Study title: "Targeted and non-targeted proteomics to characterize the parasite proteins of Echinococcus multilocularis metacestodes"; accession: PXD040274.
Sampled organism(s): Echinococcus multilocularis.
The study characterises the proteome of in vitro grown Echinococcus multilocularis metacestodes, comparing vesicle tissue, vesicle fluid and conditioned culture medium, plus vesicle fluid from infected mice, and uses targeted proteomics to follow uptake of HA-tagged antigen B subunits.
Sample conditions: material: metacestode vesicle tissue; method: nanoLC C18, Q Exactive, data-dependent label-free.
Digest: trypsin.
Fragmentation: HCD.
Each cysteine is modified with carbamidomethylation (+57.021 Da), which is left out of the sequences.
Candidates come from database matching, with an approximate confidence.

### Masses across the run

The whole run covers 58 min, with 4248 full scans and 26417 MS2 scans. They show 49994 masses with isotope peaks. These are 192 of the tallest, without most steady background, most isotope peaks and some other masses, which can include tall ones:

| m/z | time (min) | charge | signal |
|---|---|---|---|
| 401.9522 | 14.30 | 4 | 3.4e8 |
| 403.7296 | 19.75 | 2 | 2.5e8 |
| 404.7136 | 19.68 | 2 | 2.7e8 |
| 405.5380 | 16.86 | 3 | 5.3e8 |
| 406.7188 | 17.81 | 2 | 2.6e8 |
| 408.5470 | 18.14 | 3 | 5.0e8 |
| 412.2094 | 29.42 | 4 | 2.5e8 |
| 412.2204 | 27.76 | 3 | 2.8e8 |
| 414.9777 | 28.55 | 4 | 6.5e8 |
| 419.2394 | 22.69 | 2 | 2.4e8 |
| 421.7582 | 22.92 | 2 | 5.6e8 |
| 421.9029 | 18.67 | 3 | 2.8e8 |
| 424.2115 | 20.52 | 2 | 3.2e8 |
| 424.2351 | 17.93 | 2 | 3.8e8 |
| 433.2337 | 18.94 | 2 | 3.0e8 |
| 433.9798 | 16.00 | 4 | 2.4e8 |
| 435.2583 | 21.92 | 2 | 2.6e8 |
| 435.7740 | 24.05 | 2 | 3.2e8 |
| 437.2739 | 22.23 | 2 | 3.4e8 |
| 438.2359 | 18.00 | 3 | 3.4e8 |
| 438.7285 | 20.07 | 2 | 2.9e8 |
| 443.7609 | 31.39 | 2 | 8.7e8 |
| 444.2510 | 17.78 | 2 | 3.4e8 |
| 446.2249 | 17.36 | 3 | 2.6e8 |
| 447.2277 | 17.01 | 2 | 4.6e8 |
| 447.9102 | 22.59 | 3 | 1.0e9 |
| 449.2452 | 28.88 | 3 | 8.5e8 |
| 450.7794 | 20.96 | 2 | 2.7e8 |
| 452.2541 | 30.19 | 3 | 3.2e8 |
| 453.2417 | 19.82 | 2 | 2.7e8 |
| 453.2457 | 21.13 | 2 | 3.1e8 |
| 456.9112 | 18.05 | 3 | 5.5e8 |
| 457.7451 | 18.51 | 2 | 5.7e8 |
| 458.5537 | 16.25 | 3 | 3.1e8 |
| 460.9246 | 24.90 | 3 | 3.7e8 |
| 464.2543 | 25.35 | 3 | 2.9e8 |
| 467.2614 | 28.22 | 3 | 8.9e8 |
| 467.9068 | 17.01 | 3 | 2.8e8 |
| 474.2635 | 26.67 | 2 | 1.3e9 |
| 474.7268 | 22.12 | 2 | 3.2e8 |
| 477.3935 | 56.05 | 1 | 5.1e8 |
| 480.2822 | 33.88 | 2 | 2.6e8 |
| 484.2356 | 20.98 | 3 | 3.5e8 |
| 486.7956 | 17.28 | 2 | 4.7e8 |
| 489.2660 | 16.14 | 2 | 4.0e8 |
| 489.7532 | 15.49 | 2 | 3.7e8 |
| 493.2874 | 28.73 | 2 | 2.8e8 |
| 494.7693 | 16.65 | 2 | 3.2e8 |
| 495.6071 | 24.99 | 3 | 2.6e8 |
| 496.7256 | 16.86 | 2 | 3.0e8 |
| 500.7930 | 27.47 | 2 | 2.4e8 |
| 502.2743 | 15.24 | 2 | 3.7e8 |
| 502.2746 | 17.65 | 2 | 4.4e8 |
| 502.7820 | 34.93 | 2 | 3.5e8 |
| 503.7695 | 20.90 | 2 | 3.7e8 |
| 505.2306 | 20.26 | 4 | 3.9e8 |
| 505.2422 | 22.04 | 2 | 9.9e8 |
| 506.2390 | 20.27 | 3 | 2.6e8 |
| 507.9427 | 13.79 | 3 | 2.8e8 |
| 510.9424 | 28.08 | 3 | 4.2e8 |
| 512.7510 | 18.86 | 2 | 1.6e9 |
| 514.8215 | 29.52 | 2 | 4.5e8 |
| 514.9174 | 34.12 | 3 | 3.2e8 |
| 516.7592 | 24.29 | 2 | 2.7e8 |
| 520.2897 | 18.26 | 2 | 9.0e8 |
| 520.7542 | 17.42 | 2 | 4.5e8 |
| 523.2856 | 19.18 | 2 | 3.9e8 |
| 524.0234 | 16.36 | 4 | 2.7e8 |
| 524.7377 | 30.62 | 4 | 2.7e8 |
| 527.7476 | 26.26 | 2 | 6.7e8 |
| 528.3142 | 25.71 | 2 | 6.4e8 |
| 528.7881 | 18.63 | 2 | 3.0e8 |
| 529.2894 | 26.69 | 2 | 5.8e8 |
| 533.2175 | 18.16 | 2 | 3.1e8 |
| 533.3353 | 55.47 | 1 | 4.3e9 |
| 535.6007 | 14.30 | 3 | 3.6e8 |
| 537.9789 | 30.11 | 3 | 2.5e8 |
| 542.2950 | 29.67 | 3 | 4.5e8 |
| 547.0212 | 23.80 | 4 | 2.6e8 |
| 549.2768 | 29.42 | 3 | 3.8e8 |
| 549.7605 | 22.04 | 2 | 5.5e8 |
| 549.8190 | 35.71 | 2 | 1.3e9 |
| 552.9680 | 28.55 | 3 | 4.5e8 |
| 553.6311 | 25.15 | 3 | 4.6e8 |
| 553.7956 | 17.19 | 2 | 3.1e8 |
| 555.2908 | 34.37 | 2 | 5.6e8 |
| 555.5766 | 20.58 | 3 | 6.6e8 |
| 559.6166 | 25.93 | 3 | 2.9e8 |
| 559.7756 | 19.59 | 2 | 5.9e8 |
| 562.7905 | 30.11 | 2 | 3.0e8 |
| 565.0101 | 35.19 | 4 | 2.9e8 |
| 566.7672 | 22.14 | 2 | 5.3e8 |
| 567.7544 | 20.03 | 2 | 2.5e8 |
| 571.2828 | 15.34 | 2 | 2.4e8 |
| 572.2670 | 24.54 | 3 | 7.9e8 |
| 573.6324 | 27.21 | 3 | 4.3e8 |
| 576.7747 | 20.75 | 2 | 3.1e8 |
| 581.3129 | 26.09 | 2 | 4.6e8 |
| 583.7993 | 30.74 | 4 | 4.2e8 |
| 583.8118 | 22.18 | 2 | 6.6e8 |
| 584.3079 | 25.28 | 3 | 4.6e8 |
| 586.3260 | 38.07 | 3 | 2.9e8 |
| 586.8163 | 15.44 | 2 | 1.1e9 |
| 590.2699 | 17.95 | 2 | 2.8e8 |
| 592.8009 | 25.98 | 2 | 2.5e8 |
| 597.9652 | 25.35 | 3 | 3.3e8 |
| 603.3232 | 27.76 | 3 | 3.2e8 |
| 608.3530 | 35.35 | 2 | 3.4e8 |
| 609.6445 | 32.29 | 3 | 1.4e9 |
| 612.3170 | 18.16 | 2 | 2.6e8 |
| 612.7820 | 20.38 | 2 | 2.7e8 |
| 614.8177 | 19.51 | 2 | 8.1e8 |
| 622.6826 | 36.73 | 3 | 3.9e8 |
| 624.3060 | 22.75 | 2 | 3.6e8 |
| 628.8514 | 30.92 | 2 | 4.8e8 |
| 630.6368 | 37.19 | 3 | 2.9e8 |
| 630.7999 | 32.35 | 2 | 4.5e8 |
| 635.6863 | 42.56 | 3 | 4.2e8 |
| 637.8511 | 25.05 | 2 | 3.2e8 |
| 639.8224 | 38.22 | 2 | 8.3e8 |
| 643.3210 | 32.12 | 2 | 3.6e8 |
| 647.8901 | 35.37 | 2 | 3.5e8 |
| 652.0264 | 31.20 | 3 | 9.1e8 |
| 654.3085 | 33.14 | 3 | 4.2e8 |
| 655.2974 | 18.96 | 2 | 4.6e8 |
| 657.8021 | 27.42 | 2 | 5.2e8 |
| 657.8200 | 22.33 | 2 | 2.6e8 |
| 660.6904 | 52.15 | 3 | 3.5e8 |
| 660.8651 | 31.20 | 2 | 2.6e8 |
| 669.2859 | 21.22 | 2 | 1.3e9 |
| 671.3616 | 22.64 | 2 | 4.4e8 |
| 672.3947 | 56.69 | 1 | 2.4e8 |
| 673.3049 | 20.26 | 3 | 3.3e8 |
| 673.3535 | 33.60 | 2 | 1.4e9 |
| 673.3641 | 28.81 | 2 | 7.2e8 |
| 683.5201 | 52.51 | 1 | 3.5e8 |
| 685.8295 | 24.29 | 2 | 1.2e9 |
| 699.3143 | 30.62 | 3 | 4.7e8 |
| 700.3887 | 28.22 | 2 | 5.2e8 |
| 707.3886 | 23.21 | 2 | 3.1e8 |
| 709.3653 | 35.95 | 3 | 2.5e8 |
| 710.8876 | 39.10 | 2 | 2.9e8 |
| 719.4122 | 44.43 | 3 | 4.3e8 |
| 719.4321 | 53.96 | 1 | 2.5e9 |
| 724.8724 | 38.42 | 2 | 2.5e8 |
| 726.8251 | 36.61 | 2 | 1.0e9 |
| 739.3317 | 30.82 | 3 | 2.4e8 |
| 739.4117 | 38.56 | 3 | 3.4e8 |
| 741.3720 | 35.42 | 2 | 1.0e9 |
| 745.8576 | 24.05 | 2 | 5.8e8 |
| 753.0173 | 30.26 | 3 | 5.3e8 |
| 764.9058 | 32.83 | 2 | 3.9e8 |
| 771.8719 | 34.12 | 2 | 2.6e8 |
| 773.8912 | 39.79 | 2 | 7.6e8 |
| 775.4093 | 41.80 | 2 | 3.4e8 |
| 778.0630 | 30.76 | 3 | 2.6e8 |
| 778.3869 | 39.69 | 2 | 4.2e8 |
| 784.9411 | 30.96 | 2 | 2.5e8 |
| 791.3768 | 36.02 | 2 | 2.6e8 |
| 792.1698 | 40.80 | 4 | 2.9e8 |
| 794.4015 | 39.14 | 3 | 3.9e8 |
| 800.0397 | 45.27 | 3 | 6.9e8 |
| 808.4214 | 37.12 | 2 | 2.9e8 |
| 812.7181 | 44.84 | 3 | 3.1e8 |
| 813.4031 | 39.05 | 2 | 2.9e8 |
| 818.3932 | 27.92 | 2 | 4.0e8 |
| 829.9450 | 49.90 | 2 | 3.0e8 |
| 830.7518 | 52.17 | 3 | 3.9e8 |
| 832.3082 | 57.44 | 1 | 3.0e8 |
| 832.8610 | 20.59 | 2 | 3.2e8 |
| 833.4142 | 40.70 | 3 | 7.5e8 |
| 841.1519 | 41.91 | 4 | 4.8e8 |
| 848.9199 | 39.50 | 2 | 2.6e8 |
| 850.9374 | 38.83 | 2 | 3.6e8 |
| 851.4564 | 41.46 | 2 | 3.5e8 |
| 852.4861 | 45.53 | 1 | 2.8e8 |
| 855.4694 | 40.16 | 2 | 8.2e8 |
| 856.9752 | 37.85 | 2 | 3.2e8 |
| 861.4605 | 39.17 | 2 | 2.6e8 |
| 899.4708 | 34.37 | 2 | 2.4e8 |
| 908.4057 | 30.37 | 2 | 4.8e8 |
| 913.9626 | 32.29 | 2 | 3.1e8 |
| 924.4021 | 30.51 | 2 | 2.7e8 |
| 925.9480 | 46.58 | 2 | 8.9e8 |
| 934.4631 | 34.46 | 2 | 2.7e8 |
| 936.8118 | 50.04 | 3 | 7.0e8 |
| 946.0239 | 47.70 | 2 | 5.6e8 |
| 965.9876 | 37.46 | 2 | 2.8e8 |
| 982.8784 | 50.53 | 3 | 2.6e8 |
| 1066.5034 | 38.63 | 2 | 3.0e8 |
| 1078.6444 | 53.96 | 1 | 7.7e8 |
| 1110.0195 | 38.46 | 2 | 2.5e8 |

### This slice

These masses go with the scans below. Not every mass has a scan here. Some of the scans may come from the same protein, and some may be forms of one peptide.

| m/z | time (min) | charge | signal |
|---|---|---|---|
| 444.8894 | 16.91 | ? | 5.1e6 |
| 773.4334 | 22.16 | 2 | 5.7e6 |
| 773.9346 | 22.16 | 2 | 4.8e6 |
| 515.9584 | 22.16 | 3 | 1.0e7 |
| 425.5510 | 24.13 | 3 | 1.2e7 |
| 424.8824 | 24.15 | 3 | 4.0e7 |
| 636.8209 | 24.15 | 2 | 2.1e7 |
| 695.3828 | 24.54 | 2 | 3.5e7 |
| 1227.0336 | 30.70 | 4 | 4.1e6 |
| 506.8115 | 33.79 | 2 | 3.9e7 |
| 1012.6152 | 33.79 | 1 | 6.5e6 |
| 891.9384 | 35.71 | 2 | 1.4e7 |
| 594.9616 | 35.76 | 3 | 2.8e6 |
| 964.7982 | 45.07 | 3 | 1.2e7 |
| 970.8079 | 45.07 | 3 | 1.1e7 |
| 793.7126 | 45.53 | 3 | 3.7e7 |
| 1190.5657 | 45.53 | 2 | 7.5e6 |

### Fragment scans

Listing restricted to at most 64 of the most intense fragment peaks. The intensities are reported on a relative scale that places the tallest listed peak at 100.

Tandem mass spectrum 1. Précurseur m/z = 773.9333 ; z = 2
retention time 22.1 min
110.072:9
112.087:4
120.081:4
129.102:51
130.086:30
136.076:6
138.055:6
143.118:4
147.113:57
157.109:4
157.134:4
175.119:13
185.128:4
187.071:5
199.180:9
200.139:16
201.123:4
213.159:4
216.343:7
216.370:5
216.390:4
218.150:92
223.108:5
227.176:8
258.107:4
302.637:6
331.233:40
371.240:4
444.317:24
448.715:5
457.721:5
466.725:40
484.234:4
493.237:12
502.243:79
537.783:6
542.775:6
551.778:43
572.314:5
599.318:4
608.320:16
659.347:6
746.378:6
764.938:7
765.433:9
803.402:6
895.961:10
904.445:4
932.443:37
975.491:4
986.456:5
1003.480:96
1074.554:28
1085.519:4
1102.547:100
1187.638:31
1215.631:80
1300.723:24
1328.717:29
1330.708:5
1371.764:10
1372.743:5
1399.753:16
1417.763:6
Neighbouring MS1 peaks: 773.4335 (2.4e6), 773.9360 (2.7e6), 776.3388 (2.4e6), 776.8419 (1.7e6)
Assigned peaks: 147.113 [y1], 218.150 [y2], 331.233 [y3], 444.317 [y4], 371.240 [b3], 572.314 [b6], 659.347 [b7], 746.378 [b8], 803.402 [b9], 932.443 [b10], 466.725 [b10^2], 1003.480 [b11], 502.243 [b11^2], 1102.547 [b12], 551.778 [b12^2], 1215.631 [b13], 608.320 [b13^2], 1328.717 [b14], 1399.753 [b15], 129.102 [y1-H2O], 130.086 [y1-NH3], 200.139 [y2-H2O], 201.123 [y2-NH3], 1372.743 [y15-NH3], 457.721 [b10-H2O^2], 986.456 [b11-NH3], 493.237 [b11-H2O^2], 1085.519 [b12-NH3], 542.775 [b12-H2O^2], 599.318 [b13-H2O^2], 904.445 [a10], 975.491 [a11], 1074.554 [a12], 1187.638 [a13], 1300.723 [a14], 1371.764 [a15], 157.134 [internal IA-CO], 185.128 [internal IA], 187.071 [internal GE], 199.180 [internal LI-CO], 213.159 [internal VL], 227.176 [internal LI], 258.107 [internal GEA], 112.087 [immonium R-NH3]
Top hit: RLTGGSSSGEAVLIAK with an M+1 precursor [near certain]

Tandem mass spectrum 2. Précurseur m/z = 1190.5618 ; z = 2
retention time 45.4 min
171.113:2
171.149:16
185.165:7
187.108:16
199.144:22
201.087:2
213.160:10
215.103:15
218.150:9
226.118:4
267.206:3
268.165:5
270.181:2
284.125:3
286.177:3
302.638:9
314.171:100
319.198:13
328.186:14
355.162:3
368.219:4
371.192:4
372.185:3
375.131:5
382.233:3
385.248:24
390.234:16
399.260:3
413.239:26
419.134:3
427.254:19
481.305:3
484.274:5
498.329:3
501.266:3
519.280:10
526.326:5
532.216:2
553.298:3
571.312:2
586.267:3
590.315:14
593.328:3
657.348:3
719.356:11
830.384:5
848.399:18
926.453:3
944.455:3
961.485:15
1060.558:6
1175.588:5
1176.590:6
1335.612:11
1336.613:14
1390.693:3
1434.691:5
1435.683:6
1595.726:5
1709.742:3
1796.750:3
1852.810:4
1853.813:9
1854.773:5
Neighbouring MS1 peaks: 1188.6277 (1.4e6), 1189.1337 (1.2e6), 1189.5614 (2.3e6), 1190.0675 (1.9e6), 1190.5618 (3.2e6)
Assigned peaks: 218.150 [y2], 319.198 [y3], 390.234 [y4], 519.280 [y5], 590.315 [y6], 719.356 [y7], 848.399 [y8], 961.485 [y9], 1060.558 [y10], 1175.588 [y11], 1335.612 [y12], 1434.691 [y13], 1709.742 [y15], 1796.750 [y16], 1853.813 [y17], 199.144 [b2], 314.171 [b3], 413.239 [b4], 526.326 [b5], 501.266 [y5-H2O], 830.384 [y8-H2O], 944.455 [y9-NH3], 171.149 [a2], 286.177 [a3], 385.248 [a4], 498.329 [a5], 171.113 [internal LG], 185.165 [internal VL-CO], 187.108 [internal VD-CO], 201.087 [internal EA], 213.160 [internal VL], 215.103 [internal VD], 270.181 [internal VLG], 328.186 [internal DVL], 375.131 [internal N[Deamidated]CV], 427.254 [internal VDVL], 1176.590 [y11 isotope], 1336.613 [y12 isotope], 1435.683 [y13 isotope]
Top hit: VVDVLGSN[Deamidated]CVCDVIEEAEATAK with an M+1 precursor [very likely]

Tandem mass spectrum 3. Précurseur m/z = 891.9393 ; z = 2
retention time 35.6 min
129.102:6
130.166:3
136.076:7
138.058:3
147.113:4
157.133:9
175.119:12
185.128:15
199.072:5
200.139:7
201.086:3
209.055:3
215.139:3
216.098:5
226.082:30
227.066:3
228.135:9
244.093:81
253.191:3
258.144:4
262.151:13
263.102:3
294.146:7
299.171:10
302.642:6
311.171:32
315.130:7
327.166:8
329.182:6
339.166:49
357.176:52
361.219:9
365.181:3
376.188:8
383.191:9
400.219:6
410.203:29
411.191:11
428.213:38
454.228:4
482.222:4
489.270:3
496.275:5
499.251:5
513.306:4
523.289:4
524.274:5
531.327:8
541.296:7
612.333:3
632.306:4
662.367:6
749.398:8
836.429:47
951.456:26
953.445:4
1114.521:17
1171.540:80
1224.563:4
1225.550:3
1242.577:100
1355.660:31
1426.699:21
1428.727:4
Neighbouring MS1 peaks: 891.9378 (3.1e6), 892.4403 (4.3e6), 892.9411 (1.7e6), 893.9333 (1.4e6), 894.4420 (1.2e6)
Assigned peaks: 175.119 [y1], 262.151 [y2], 361.219 [y3], 531.327 [y5], 662.367 [y6], 749.398 [y7], 836.429 [y8], 951.456 [y9], 1114.521 [y10], 1171.540 [y11], 1242.577 [y12], 1355.660 [y13], 1426.699 [y14], 244.093 [b2], 357.176 [b3], 428.213 [b4], 541.296 [b5], 612.333 [b6], 1224.563 [y12-H2O], 1225.550 [y12-NH3], 226.082 [b2-H2O], 227.066 [b2-NH3], 339.166 [b3-H2O], 410.203 [b4-H2O], 411.191 [b4-NH3], 523.289 [b5-H2O], 524.274 [b5-NH3], 216.098 [a2], 329.182 [a3], 400.219 [a4], 513.306 [a5], 157.133 [internal IA-CO], 185.128 [internal IA], 200.139 [internal NI-CO], 228.135 [internal NI], 299.171 [internal NIA], 136.076 [immonium Y]
Top hit: ENIAIAGYDSSMGLVSR [near certain]

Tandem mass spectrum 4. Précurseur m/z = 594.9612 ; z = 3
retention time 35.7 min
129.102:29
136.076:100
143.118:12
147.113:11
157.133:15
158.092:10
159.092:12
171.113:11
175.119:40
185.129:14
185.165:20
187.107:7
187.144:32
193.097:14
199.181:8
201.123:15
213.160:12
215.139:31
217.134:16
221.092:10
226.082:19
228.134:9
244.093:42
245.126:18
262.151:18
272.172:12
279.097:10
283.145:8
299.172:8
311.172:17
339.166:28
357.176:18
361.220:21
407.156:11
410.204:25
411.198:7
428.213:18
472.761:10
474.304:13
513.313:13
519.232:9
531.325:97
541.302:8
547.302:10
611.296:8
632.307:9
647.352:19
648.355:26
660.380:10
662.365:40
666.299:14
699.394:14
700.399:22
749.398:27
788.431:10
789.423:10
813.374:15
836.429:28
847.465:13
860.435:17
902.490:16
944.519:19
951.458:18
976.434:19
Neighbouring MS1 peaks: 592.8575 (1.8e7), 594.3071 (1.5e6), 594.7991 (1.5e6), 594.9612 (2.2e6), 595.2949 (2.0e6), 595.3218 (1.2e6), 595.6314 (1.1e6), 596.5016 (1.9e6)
Same neutral mass as scan 3, at another charge and at about the same time. Shared peaks include that scan's y1, y2, y3, y5, y6, y7, y8 and y9.
Assigned peaks: 175.119 [y1], 262.151 [y2], 361.220 [y3], 474.304 [y4], 531.325 [y5], 662.365 [y6], 749.398 [y7], 836.429 [y8], 951.458 [y9], 244.093 [b2], 357.176 [b3], 428.213 [b4], 541.302 [b5], 158.092 [y1-NH3], 245.126 [y2-NH3], 513.313 [y5-H2O], 226.082 [b2-H2O], 339.166 [b3-H2O], 410.204 [b4-H2O], 143.118 [internal GL-CO], 157.133 [internal IA-CO], 171.113 [internal GL], 185.129 [internal IA], 185.165 [internal LV-CO], 187.107 [internal VS], 193.097 [internal GY-CO], 213.160 [internal LV], 221.092 [internal GY], 228.134 [internal NI], 279.097 [internal YD], 299.172 [internal NIA], 407.156 [internal AGYD], 136.076 [immonium Y]
Top hit: ENIAIAGYDSSMGLVSR [near certain]

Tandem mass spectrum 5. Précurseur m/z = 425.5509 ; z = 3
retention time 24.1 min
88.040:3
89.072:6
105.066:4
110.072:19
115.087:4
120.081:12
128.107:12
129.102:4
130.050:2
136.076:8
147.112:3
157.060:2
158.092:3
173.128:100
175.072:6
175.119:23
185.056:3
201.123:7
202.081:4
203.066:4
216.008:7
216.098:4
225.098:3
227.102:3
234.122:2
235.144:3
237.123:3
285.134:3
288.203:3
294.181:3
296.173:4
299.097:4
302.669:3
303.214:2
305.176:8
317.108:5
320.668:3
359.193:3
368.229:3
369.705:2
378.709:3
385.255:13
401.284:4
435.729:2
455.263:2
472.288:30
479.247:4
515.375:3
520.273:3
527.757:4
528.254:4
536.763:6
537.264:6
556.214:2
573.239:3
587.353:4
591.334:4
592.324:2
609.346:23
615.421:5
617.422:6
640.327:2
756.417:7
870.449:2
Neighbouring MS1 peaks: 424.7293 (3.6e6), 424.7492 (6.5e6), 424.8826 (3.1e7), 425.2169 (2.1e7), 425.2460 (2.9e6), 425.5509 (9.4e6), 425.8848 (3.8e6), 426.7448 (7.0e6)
Assigned peaks: 175.119 [y1], 288.203 [y2], 385.255 [y3], 472.288 [y4], 609.346 [y5], 305.176 [y5^2], 756.417 [y6], 378.709 [y6^2], 870.449 [y7], 435.729 [y7^2], 479.247 [y8^2], 536.763 [y9^2], 201.123 [b2], 158.092 [y1-NH3], 368.229 [y3-NH3], 455.263 [y4-NH3], 591.334 [y5-H2O], 592.324 [y5-NH3], 296.173 [y5-H2O^2], 369.705 [y6-H2O^2], 527.757 [y9-H2O^2], 528.254 [y9-NH3^2], 173.128 [a2], 175.072 [internal DS-CO], 185.056 [internal DS-H2O], 202.081 [internal SN], 203.066 [internal DS], 225.098 [internal HS], 285.134 [internal FH], 299.097 [internal DSN-H2O], 317.108 [internal DSN], 88.040 [immonium D], 110.072 [immonium H], 120.081 [immonium F], 537.264 [y9^2 isotope]
Top hit: SIDSNFHSPIR with an M+2 precursor [near certain]

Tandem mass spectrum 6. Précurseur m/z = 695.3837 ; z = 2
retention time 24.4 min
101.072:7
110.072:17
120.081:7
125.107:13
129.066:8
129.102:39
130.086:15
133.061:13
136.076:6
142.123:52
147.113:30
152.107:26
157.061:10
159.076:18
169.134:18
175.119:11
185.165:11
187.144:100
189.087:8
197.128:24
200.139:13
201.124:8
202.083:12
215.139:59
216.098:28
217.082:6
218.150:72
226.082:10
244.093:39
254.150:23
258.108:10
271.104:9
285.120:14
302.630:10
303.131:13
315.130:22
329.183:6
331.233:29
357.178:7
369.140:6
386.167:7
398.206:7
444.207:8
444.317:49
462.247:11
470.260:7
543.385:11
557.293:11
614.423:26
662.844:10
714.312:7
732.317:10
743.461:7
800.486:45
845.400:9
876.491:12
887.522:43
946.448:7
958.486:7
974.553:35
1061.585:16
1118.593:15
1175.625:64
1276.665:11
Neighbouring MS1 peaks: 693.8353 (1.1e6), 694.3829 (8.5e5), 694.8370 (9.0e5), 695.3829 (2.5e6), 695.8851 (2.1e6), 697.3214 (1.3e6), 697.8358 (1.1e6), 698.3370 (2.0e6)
Assigned peaks: 147.113 [y1], 218.150 [y2], 331.233 [y3], 444.317 [y4], 543.385 [y5], 614.423 [y6], 743.461 [y7], 800.486 [y8], 887.522 [y9], 974.553 [y10], 1061.585 [y11], 1175.625 [y13], 1276.665 [y14], 215.139 [b2], 329.183 [b4], 946.448 [b11], 129.102 [y1-H2O], 130.086 [y1-NH3], 200.139 [y2-H2O], 201.124 [y2-NH3], 197.128 [b2-H2O], 254.150 [b3-H2O], 398.206 [b5-H2O], 187.144 [a2], 159.076 [internal TG], 202.083 [internal GGS], 216.098 [internal TGG], 258.108 [internal GEA], 303.131 [internal TGGS], 357.178 [internal GEAV]
Top hit: LTGGSSSGEAVLIAK [near certain]

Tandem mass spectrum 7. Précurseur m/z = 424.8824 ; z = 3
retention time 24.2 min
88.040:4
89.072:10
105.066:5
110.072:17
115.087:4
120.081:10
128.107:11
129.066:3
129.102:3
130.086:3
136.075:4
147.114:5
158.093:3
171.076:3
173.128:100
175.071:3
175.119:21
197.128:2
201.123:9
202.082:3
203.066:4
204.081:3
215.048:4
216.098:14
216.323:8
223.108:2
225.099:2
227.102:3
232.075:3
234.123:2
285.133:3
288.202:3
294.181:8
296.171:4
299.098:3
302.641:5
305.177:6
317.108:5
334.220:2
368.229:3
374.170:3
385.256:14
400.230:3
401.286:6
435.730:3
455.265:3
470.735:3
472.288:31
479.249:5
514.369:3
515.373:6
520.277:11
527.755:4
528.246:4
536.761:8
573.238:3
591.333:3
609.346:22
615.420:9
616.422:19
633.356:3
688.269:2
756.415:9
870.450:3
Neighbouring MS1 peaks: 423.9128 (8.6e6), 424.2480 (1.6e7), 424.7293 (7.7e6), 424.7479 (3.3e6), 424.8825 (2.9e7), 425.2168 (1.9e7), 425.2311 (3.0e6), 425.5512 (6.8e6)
Assigned peaks: 175.119 [y1], 288.202 [y2], 385.256 [y3], 472.288 [y4], 609.346 [y5], 305.177 [y5^2], 756.415 [y6], 870.450 [y7], 435.730 [y7^2], 479.249 [y8^2], 536.761 [y9^2], 201.123 [b2], 158.093 [y1-NH3], 368.229 [y3-NH3], 455.265 [y4-NH3], 591.333 [y5-H2O], 296.171 [y5-H2O^2], 470.735 [y8-NH3^2], 527.755 [y9-H2O^2], 528.246 [y9-NH3^2], 173.128 [a2], 175.071 [internal DS-CO], 202.082 [internal SN], 203.066 [internal DS], 225.099 [internal HS], 285.133 [internal FH], 299.098 [internal DSN-H2O], 317.108 [internal DSN], 88.040 [immonium D], 110.072 [immonium H], 120.081 [immonium F]
Top hit: SIDSNFHSPIR [near certain]

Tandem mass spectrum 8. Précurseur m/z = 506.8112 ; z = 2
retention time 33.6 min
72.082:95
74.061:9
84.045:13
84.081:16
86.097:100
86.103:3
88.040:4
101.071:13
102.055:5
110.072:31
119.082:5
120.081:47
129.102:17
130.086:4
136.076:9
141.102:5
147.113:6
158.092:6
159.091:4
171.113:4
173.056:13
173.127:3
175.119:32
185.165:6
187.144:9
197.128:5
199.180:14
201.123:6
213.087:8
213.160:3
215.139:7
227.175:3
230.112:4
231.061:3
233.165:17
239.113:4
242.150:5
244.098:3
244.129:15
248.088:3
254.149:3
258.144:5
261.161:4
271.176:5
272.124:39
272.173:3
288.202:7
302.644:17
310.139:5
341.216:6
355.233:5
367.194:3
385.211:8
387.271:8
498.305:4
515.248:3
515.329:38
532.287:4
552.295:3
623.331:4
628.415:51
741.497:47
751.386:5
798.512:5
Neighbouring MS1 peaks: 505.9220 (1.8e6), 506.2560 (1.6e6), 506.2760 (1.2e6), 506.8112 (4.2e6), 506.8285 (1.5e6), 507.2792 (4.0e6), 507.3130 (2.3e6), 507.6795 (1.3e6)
Assigned peaks: 175.119 [y1], 288.202 [y2], 387.271 [y3], 515.329 [y4], 628.415 [y5], 741.497 [y6], 173.056 [b2], 272.124 [b3], 385.211 [b4], 158.092 [y1-NH3], 271.176 [y2-NH3], 367.194 [b4-H2O], 88.040 [a1], 244.129 [a3], 185.165 [internal VL-CO], 199.180 [internal LI-CO], 213.160 [internal VL], 227.175 [internal LI], 242.150 [internal IQ], 341.216 [internal IQV], 355.233 [internal LIQ], 72.082 [immonium V], 84.045 [immonium Q-NH3], 86.097 [immonium L/I], 101.071 [immonium Q]
Top hit: DGVLIQVIR [near certain]

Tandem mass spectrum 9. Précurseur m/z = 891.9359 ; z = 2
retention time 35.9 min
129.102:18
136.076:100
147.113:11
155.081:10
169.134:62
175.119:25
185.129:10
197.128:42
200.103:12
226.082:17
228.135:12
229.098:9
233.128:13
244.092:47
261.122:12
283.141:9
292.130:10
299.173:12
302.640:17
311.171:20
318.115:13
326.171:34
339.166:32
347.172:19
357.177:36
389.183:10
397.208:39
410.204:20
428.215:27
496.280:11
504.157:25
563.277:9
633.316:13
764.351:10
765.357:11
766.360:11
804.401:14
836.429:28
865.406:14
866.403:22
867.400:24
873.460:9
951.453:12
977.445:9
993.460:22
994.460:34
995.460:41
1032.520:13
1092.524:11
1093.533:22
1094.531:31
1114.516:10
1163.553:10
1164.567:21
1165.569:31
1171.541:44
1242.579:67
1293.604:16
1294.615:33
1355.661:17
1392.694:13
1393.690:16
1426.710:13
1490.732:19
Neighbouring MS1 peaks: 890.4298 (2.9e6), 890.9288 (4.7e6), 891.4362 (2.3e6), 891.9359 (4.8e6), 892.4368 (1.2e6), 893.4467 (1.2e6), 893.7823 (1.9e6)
Same neutral mass as scan 4, in a different charge state and at about the same time. Shared peaks include scan 4's b2, b3, b4, y1, y8 and y9.
Assigned peaks: 175.119 [y1], 836.429 [y8], 951.453 [y9], 1114.516 [y10], 1171.541 [y11], 1242.579 [y12], 1355.661 [y13], 1426.710 [y14], 244.092 [b2], 357.177 [b3], 428.215 [b4], 226.082 [b2-H2O], 339.166 [b3-H2O], 410.204 [b4-H2O], 299.173 [internal NIA], 136.076 [immonium Y]
Top hit: ENIAIAGYDSSMGLVSR [near certain]
Likely interfering peptide: GAYPVEAVQTMANICR (2+, m/z 890.43): 292.130 [b3], 389.183 [b4], 633.316 [y5], 764.351 [y6], 865.406 [y7], 993.460 [y8], 1092.524 [y9]

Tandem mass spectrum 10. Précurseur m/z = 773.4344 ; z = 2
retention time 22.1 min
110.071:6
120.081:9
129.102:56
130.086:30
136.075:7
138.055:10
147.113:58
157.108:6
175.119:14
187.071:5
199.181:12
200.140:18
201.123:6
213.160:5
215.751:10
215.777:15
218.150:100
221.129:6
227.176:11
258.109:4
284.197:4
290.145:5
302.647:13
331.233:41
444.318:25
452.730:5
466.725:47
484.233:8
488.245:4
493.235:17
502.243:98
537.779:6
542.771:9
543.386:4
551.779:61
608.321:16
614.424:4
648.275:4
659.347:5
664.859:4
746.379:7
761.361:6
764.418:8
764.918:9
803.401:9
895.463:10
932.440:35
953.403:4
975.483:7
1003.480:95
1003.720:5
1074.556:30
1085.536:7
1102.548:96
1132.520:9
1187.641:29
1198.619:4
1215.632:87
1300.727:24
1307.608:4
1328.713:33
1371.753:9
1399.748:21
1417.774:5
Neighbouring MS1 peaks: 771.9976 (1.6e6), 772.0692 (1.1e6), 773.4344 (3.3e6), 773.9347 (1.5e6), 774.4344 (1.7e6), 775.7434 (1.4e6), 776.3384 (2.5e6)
Relative to scan 6, this peptide measures about 156.10 Da heavier. Recurring here: scan 6's y1, y2, y3, y4, y5 and y6. Shifted by that mass: that scan's b11 to 1102.548 (b12 here).
Assigned peaks: 147.113 [y1], 218.150 [y2], 331.233 [y3], 444.318 [y4], 543.386 [y5], 614.424 [y6], 659.347 [b7], 746.379 [b8], 803.401 [b9], 932.440 [b10], 466.725 [b10^2], 1003.480 [b11], 502.243 [b11^2], 1102.548 [b12], 551.779 [b12^2], 1215.632 [b13], 608.321 [b13^2], 1328.713 [b14], 664.859 [b14^2], 1399.748 [b15], 129.102 [y1-H2O], 130.086 [y1-NH3], 200.140 [y2-H2O], 201.123 [y2-NH3], 1371.753 [y15-H2O], 493.235 [b11-H2O^2], 542.771 [b12-H2O^2], 975.483 [a11], 1074.556 [a12], 1187.641 [a13], 1300.727 [a14], 764.918 [precursor-NH3^2], 187.071 [internal GE], 199.181 [internal LI-CO], 213.160 [internal VL], 227.176 [internal LI], 258.109 [internal GEA], 284.197 [internal AVL]
Top hit: RLTGGSSSGEAVLIAK [near certain]

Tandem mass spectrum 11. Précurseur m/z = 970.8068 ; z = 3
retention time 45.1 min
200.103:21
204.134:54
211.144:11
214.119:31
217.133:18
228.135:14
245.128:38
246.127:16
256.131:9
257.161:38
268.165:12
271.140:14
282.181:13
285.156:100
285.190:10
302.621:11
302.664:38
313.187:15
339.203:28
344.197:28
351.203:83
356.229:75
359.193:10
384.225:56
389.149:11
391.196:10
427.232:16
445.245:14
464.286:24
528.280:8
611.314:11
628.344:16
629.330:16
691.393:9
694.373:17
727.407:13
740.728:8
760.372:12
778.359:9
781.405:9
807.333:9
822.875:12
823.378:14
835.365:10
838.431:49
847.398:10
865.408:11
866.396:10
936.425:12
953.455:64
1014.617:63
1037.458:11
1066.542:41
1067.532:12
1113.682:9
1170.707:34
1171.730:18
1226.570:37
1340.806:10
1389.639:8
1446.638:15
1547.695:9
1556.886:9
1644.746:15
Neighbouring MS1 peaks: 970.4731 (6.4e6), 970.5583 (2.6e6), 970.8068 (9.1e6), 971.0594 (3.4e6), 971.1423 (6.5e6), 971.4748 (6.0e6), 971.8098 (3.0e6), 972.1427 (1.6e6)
Assigned peaks: 204.134 [y2], 351.203 [y3], 464.286 [y4], 694.373 [y6], 781.405 [y7], 838.431 [y8], 953.455 [y9], 1066.542 [y10], 1226.570 [y11], 1389.639 [y12], 1446.638 [y13], 1547.695 [y14], 1644.746 [y15], 822.875 [y15^2], 866.396 [y16^2], 214.119 [b3], 285.156 [b4], 384.225 [b5], 628.344 [b7], 727.407 [b8], 936.425 [y9-NH3], 257.161 [a4], 356.229 [a5], 217.133 [internal PF-CO], 228.135 [internal VGA], 245.128 [internal PF], 256.131 [internal PTG], 268.165 [internal AVP], 344.197 [internal VPF], 389.149 [internal CLD], 445.245 [internal PFVT], 823.378 [y15^2 isotope]
Top hit: GVGAVPFVTTTM[Oxidation]SPTGYCLDGSTEIFGK with an M+2 precursor [very likely]

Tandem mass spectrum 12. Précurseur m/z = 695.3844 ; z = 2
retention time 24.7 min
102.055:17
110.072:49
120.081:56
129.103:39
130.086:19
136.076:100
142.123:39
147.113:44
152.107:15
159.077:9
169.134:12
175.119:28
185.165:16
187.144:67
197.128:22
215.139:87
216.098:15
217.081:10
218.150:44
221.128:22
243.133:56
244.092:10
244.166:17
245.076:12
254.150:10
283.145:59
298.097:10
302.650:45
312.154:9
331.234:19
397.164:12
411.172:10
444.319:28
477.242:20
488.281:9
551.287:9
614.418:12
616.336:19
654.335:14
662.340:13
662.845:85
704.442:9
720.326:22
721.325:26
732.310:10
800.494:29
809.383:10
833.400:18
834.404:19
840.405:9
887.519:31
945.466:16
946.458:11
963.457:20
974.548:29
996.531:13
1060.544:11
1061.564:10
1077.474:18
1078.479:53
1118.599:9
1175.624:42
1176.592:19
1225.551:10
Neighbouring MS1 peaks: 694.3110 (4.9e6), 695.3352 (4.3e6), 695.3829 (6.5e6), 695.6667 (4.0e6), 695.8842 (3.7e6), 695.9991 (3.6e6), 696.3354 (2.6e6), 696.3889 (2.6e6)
The same precursor as scan 6 and at about the same time. The peaks in common include scan 6's y2, y3, y4, y6, y8, y9, y10 and y13.
Assigned peaks: 147.113 [y1], 218.150 [y2], 331.234 [y3], 444.319 [y4], 614.418 [y6], 800.494 [y8], 887.519 [y9], 974.548 [y10], 1118.599 [y12], 1175.624 [y13], 215.139 [b2], 946.458 [b11], 129.103 [y1-H2O], 130.086 [y1-NH3], 551.287 [y12-NH3^2], 197.128 [b2-H2O], 254.150 [b3-H2O], 187.144 [a2], 244.166 [a3], 216.098 [internal TGG], 102.055 [immonium E]
Top hit: LTGGSSSGEAVLIAK [near certain]

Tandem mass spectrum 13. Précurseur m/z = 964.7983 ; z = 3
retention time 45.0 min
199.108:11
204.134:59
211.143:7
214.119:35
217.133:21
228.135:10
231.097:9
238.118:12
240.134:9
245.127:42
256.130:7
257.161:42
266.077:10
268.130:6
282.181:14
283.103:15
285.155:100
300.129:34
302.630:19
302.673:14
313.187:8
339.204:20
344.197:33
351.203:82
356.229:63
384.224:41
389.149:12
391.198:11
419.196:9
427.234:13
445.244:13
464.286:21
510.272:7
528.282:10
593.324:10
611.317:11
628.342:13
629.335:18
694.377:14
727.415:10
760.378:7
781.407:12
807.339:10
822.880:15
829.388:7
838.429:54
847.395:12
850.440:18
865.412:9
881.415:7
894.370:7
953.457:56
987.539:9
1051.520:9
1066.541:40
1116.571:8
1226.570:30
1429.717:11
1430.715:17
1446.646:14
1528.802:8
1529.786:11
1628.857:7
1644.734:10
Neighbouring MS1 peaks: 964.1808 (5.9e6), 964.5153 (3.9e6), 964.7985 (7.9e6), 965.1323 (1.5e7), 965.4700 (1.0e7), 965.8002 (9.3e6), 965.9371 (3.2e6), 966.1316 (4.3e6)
Assigned peaks: 204.134 [y2], 351.203 [y3], 464.286 [y4], 593.324 [y5], 694.377 [y6], 781.407 [y7], 838.429 [y8], 953.457 [y9], 1066.541 [y10], 1226.570 [y11], 1446.646 [y13], 822.880 [y15^2], 214.119 [b3], 285.155 [b4], 384.224 [b5], 628.342 [b7], 727.415 [b8], 257.161 [a4], 356.229 [a5], 199.108 [internal PT], 217.133 [internal PF-CO], 228.135 [internal VGA], 231.097 [internal TE], 238.118 [internal PTG-H2O], 245.127 [internal PF], 256.130 [internal PTG], 344.197 [internal VPF], 389.149 [internal CLD], 445.244 [internal PFVT]
Top hit: GVGAVPFVTTTMSPTGYCLDGSTEIFGK [near certain]

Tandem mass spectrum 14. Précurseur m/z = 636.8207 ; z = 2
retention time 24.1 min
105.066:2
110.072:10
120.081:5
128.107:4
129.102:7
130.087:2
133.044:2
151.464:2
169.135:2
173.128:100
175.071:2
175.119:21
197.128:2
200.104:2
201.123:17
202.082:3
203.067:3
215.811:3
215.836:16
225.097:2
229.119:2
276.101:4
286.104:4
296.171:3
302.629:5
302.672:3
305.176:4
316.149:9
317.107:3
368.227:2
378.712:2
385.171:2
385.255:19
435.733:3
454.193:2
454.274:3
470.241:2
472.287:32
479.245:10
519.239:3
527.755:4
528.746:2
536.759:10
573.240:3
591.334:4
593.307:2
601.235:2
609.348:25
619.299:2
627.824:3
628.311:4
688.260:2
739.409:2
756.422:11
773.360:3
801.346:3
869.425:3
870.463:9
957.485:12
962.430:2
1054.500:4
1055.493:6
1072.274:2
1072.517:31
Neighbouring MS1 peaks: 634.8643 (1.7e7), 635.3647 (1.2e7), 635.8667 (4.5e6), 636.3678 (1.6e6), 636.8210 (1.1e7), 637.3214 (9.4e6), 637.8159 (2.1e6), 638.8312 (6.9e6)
Same neutral mass as scan 7, in a different charge state and at about the same time. Shared peaks include scan 7's y4, y5, y5^2, y6, y7, y7^2, y8^2 and y9^2.
Assigned peaks: 175.119 [y1], 385.255 [y3], 472.287 [y4], 609.348 [y5], 305.176 [y5^2], 756.422 [y6], 378.712 [y6^2], 870.463 [y7], 435.733 [y7^2], 957.485 [y8], 479.245 [y8^2], 1072.517 [y9], 536.759 [y9^2], 593.307 [y10^2], 201.123 [b2], 316.149 [b3], 801.346 [b7], 368.227 [y3-NH3], 454.274 [y4-H2O], 591.334 [y5-H2O], 296.171 [y5-H2O^2], 470.241 [y8-H2O^2], 1054.500 [y9-H2O], 1055.493 [y9-NH3], 527.755 [y9-H2O^2], 385.171 [b4-H2O], 173.128 [a2], 773.360 [a7], 627.824 [precursor-H2O^2], 628.311 [precursor-NH3^2], 175.071 [internal DS-CO], 202.082 [internal SN], 203.067 [internal DS], 225.097 [internal HS], 229.119 [internal ID], 317.107 [internal DSN], 110.072 [immonium H], 120.081 [immonium F]
Top hit: SIDSNFHSPIR [near certain]

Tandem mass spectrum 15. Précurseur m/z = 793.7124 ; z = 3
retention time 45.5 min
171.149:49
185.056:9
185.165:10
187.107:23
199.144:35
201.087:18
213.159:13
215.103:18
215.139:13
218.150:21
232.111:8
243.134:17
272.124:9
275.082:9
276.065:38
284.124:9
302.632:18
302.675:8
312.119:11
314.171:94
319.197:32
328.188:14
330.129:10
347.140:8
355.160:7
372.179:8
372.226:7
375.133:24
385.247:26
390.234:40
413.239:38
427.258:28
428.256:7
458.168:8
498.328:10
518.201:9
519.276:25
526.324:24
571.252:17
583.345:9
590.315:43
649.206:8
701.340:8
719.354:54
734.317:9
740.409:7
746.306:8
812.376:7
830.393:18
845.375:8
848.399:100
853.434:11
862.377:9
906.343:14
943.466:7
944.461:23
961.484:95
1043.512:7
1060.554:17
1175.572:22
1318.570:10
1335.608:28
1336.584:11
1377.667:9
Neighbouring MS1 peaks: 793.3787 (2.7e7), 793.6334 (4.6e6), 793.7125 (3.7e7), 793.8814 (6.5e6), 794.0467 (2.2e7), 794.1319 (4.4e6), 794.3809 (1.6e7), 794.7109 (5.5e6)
Assigned peaks: 218.150 [y2], 319.197 [y3], 390.234 [y4], 519.276 [y5], 590.315 [y6], 719.354 [y7], 848.399 [y8], 961.484 [y9], 1060.554 [y10], 1175.572 [y11], 1335.608 [y12], 199.144 [b2], 314.171 [b3], 413.239 [b4], 526.324 [b5], 583.345 [b6], 1043.512 [b10], 1318.570 [b12], 372.226 [y4-H2O], 187.107 [y4-NH3^2], 701.340 [y7-H2O], 830.393 [y8-H2O], 943.466 [y9-H2O], 171.149 [a2], 385.247 [a4], 498.328 [a5], 185.165 [internal VL-CO], 201.087 [internal EA], 213.159 [internal VL], 215.103 [internal VD], 215.139 [internal IE-CO], 243.134 [internal IE], 272.124 [internal AEA], 275.082 [internal NC], 276.065 [internal CD], 312.119 [internal EEA-H2O], 328.188 [internal DVL], 330.129 [internal EEA], 372.179 [internal IEE], 375.133 [internal VCD], 427.258 [internal VDVL], 944.461 [y9-H2O isotope]
Top hit: VVDVLGSNCVCDVIEEAEATAK with an M+1 precursor [near certain]

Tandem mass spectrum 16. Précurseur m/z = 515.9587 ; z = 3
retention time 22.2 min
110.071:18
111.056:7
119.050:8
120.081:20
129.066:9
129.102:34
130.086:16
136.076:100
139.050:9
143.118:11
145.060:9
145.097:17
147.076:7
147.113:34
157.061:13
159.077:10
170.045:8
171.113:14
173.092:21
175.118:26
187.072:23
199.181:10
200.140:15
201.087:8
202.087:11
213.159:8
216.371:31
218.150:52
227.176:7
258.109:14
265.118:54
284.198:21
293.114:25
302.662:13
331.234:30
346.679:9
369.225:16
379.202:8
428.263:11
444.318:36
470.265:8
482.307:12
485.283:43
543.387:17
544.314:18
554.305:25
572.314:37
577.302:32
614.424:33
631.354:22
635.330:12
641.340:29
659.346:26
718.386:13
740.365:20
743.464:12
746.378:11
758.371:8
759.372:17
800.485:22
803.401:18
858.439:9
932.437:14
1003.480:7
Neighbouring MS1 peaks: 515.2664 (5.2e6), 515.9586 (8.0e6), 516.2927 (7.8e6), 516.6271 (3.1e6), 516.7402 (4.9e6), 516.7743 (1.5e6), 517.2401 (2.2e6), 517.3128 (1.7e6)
The same neutral mass as scan 10, at another charge and at about the same time. The peaks in common include that scan's b10, b11, y1, y2, y3, y4, y5 and y6.
Assigned peaks: 147.113 [y1], 218.150 [y2], 331.234 [y3], 444.318 [y4], 543.387 [y5], 614.424 [y6], 743.464 [y7], 800.485 [y8], 428.263 [b4], 485.283 [b5], 572.314 [b6], 659.346 [b7], 746.378 [b8], 803.401 [b9], 932.437 [b10], 1003.480 [b11], 129.102 [y1-H2O], 130.086 [y1-NH3], 200.140 [y2-H2O], 554.305 [b6-H2O], 641.340 [b7-H2O], 631.354 [a7], 718.386 [a8], 258.109 [internal GEA], 284.198 [internal AVL]
Top hit: RLTGGSSSGEAVLIAK [near certain]

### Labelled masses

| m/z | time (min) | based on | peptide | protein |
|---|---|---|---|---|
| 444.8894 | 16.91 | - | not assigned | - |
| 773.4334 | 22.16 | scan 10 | RLTGGSSSGEAVLIAK | Fatty acid amide hydrolase 1 (A0A068YC55) |
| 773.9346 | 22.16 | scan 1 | RLTGGSSSGEAVLIAK with an M+1 precursor | Fatty acid amide hydrolase 1 (A0A068YC55) |
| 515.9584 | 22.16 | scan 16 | RLTGGSSSGEAVLIAK | Fatty acid amide hydrolase 1 (A0A068YC55) |
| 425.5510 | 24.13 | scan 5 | SIDSNFHSPIR with an M+2 precursor | Fatty acid amide hydrolase 1 (A0A068YC55) |
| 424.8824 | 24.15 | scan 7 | SIDSNFHSPIR | Fatty acid amide hydrolase 1 (A0A068YC55) |
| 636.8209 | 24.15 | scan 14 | SIDSNFHSPIR | Fatty acid amide hydrolase 1 (A0A068YC55) |
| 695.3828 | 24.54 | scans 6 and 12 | LTGGSSSGEAVLIAK | Fatty acid amide hydrolase 1 (A0A068YC55) |
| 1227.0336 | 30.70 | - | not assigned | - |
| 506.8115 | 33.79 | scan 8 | DGVLIQVIR | Fatty acid amide hydrolase 1 (A0A068YC55) |
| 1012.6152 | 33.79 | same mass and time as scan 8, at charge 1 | DGVLIQVIR | Fatty acid amide hydrolase 1 (A0A068YC55) |
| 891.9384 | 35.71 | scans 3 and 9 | ENIAIAGYDSSMGLVSR | Fatty acid amide hydrolase 1 (A0A068YC55) |
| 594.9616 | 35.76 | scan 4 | ENIAIAGYDSSMGLVSR | Fatty acid amide hydrolase 1 (A0A068YC55) |
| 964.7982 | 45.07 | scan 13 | GVGAVPFVTTTMSPTGYCLDGSTEIFGK | Fatty acid amide hydrolase 1 (A0A068YC55) |
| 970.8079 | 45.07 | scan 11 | GVGAVPFVTTTM[Oxidation]SPTGYCLDGSTEIFGK with an M+2 precursor | Fatty acid amide hydrolase 1 (A0A068YC55) |
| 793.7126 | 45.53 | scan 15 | VVDVLGSNCVCDVIEEAEATAK with an M+1 precursor | Fatty acid amide hydrolase 1 (A0A068YC55) |
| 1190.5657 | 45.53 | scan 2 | VVDVLGSN[Deamidated]CVCDVIEEAEATAK with an M+1 precursor | Fatty acid amide hydrolase 1 (A0A068YC55) |

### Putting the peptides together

- Scans 1, 2, 3, 4, 5, 6, 7, 8, 9, 10, 11, 12, 13, 14, 15 and 16: 7 peptides of Fatty acid amide hydrolase 1 (EmuJ_000743700, A0A068YC55). These scans cover residues 111-143, 151-167, 175-211 and 220-235 of its 593 residues.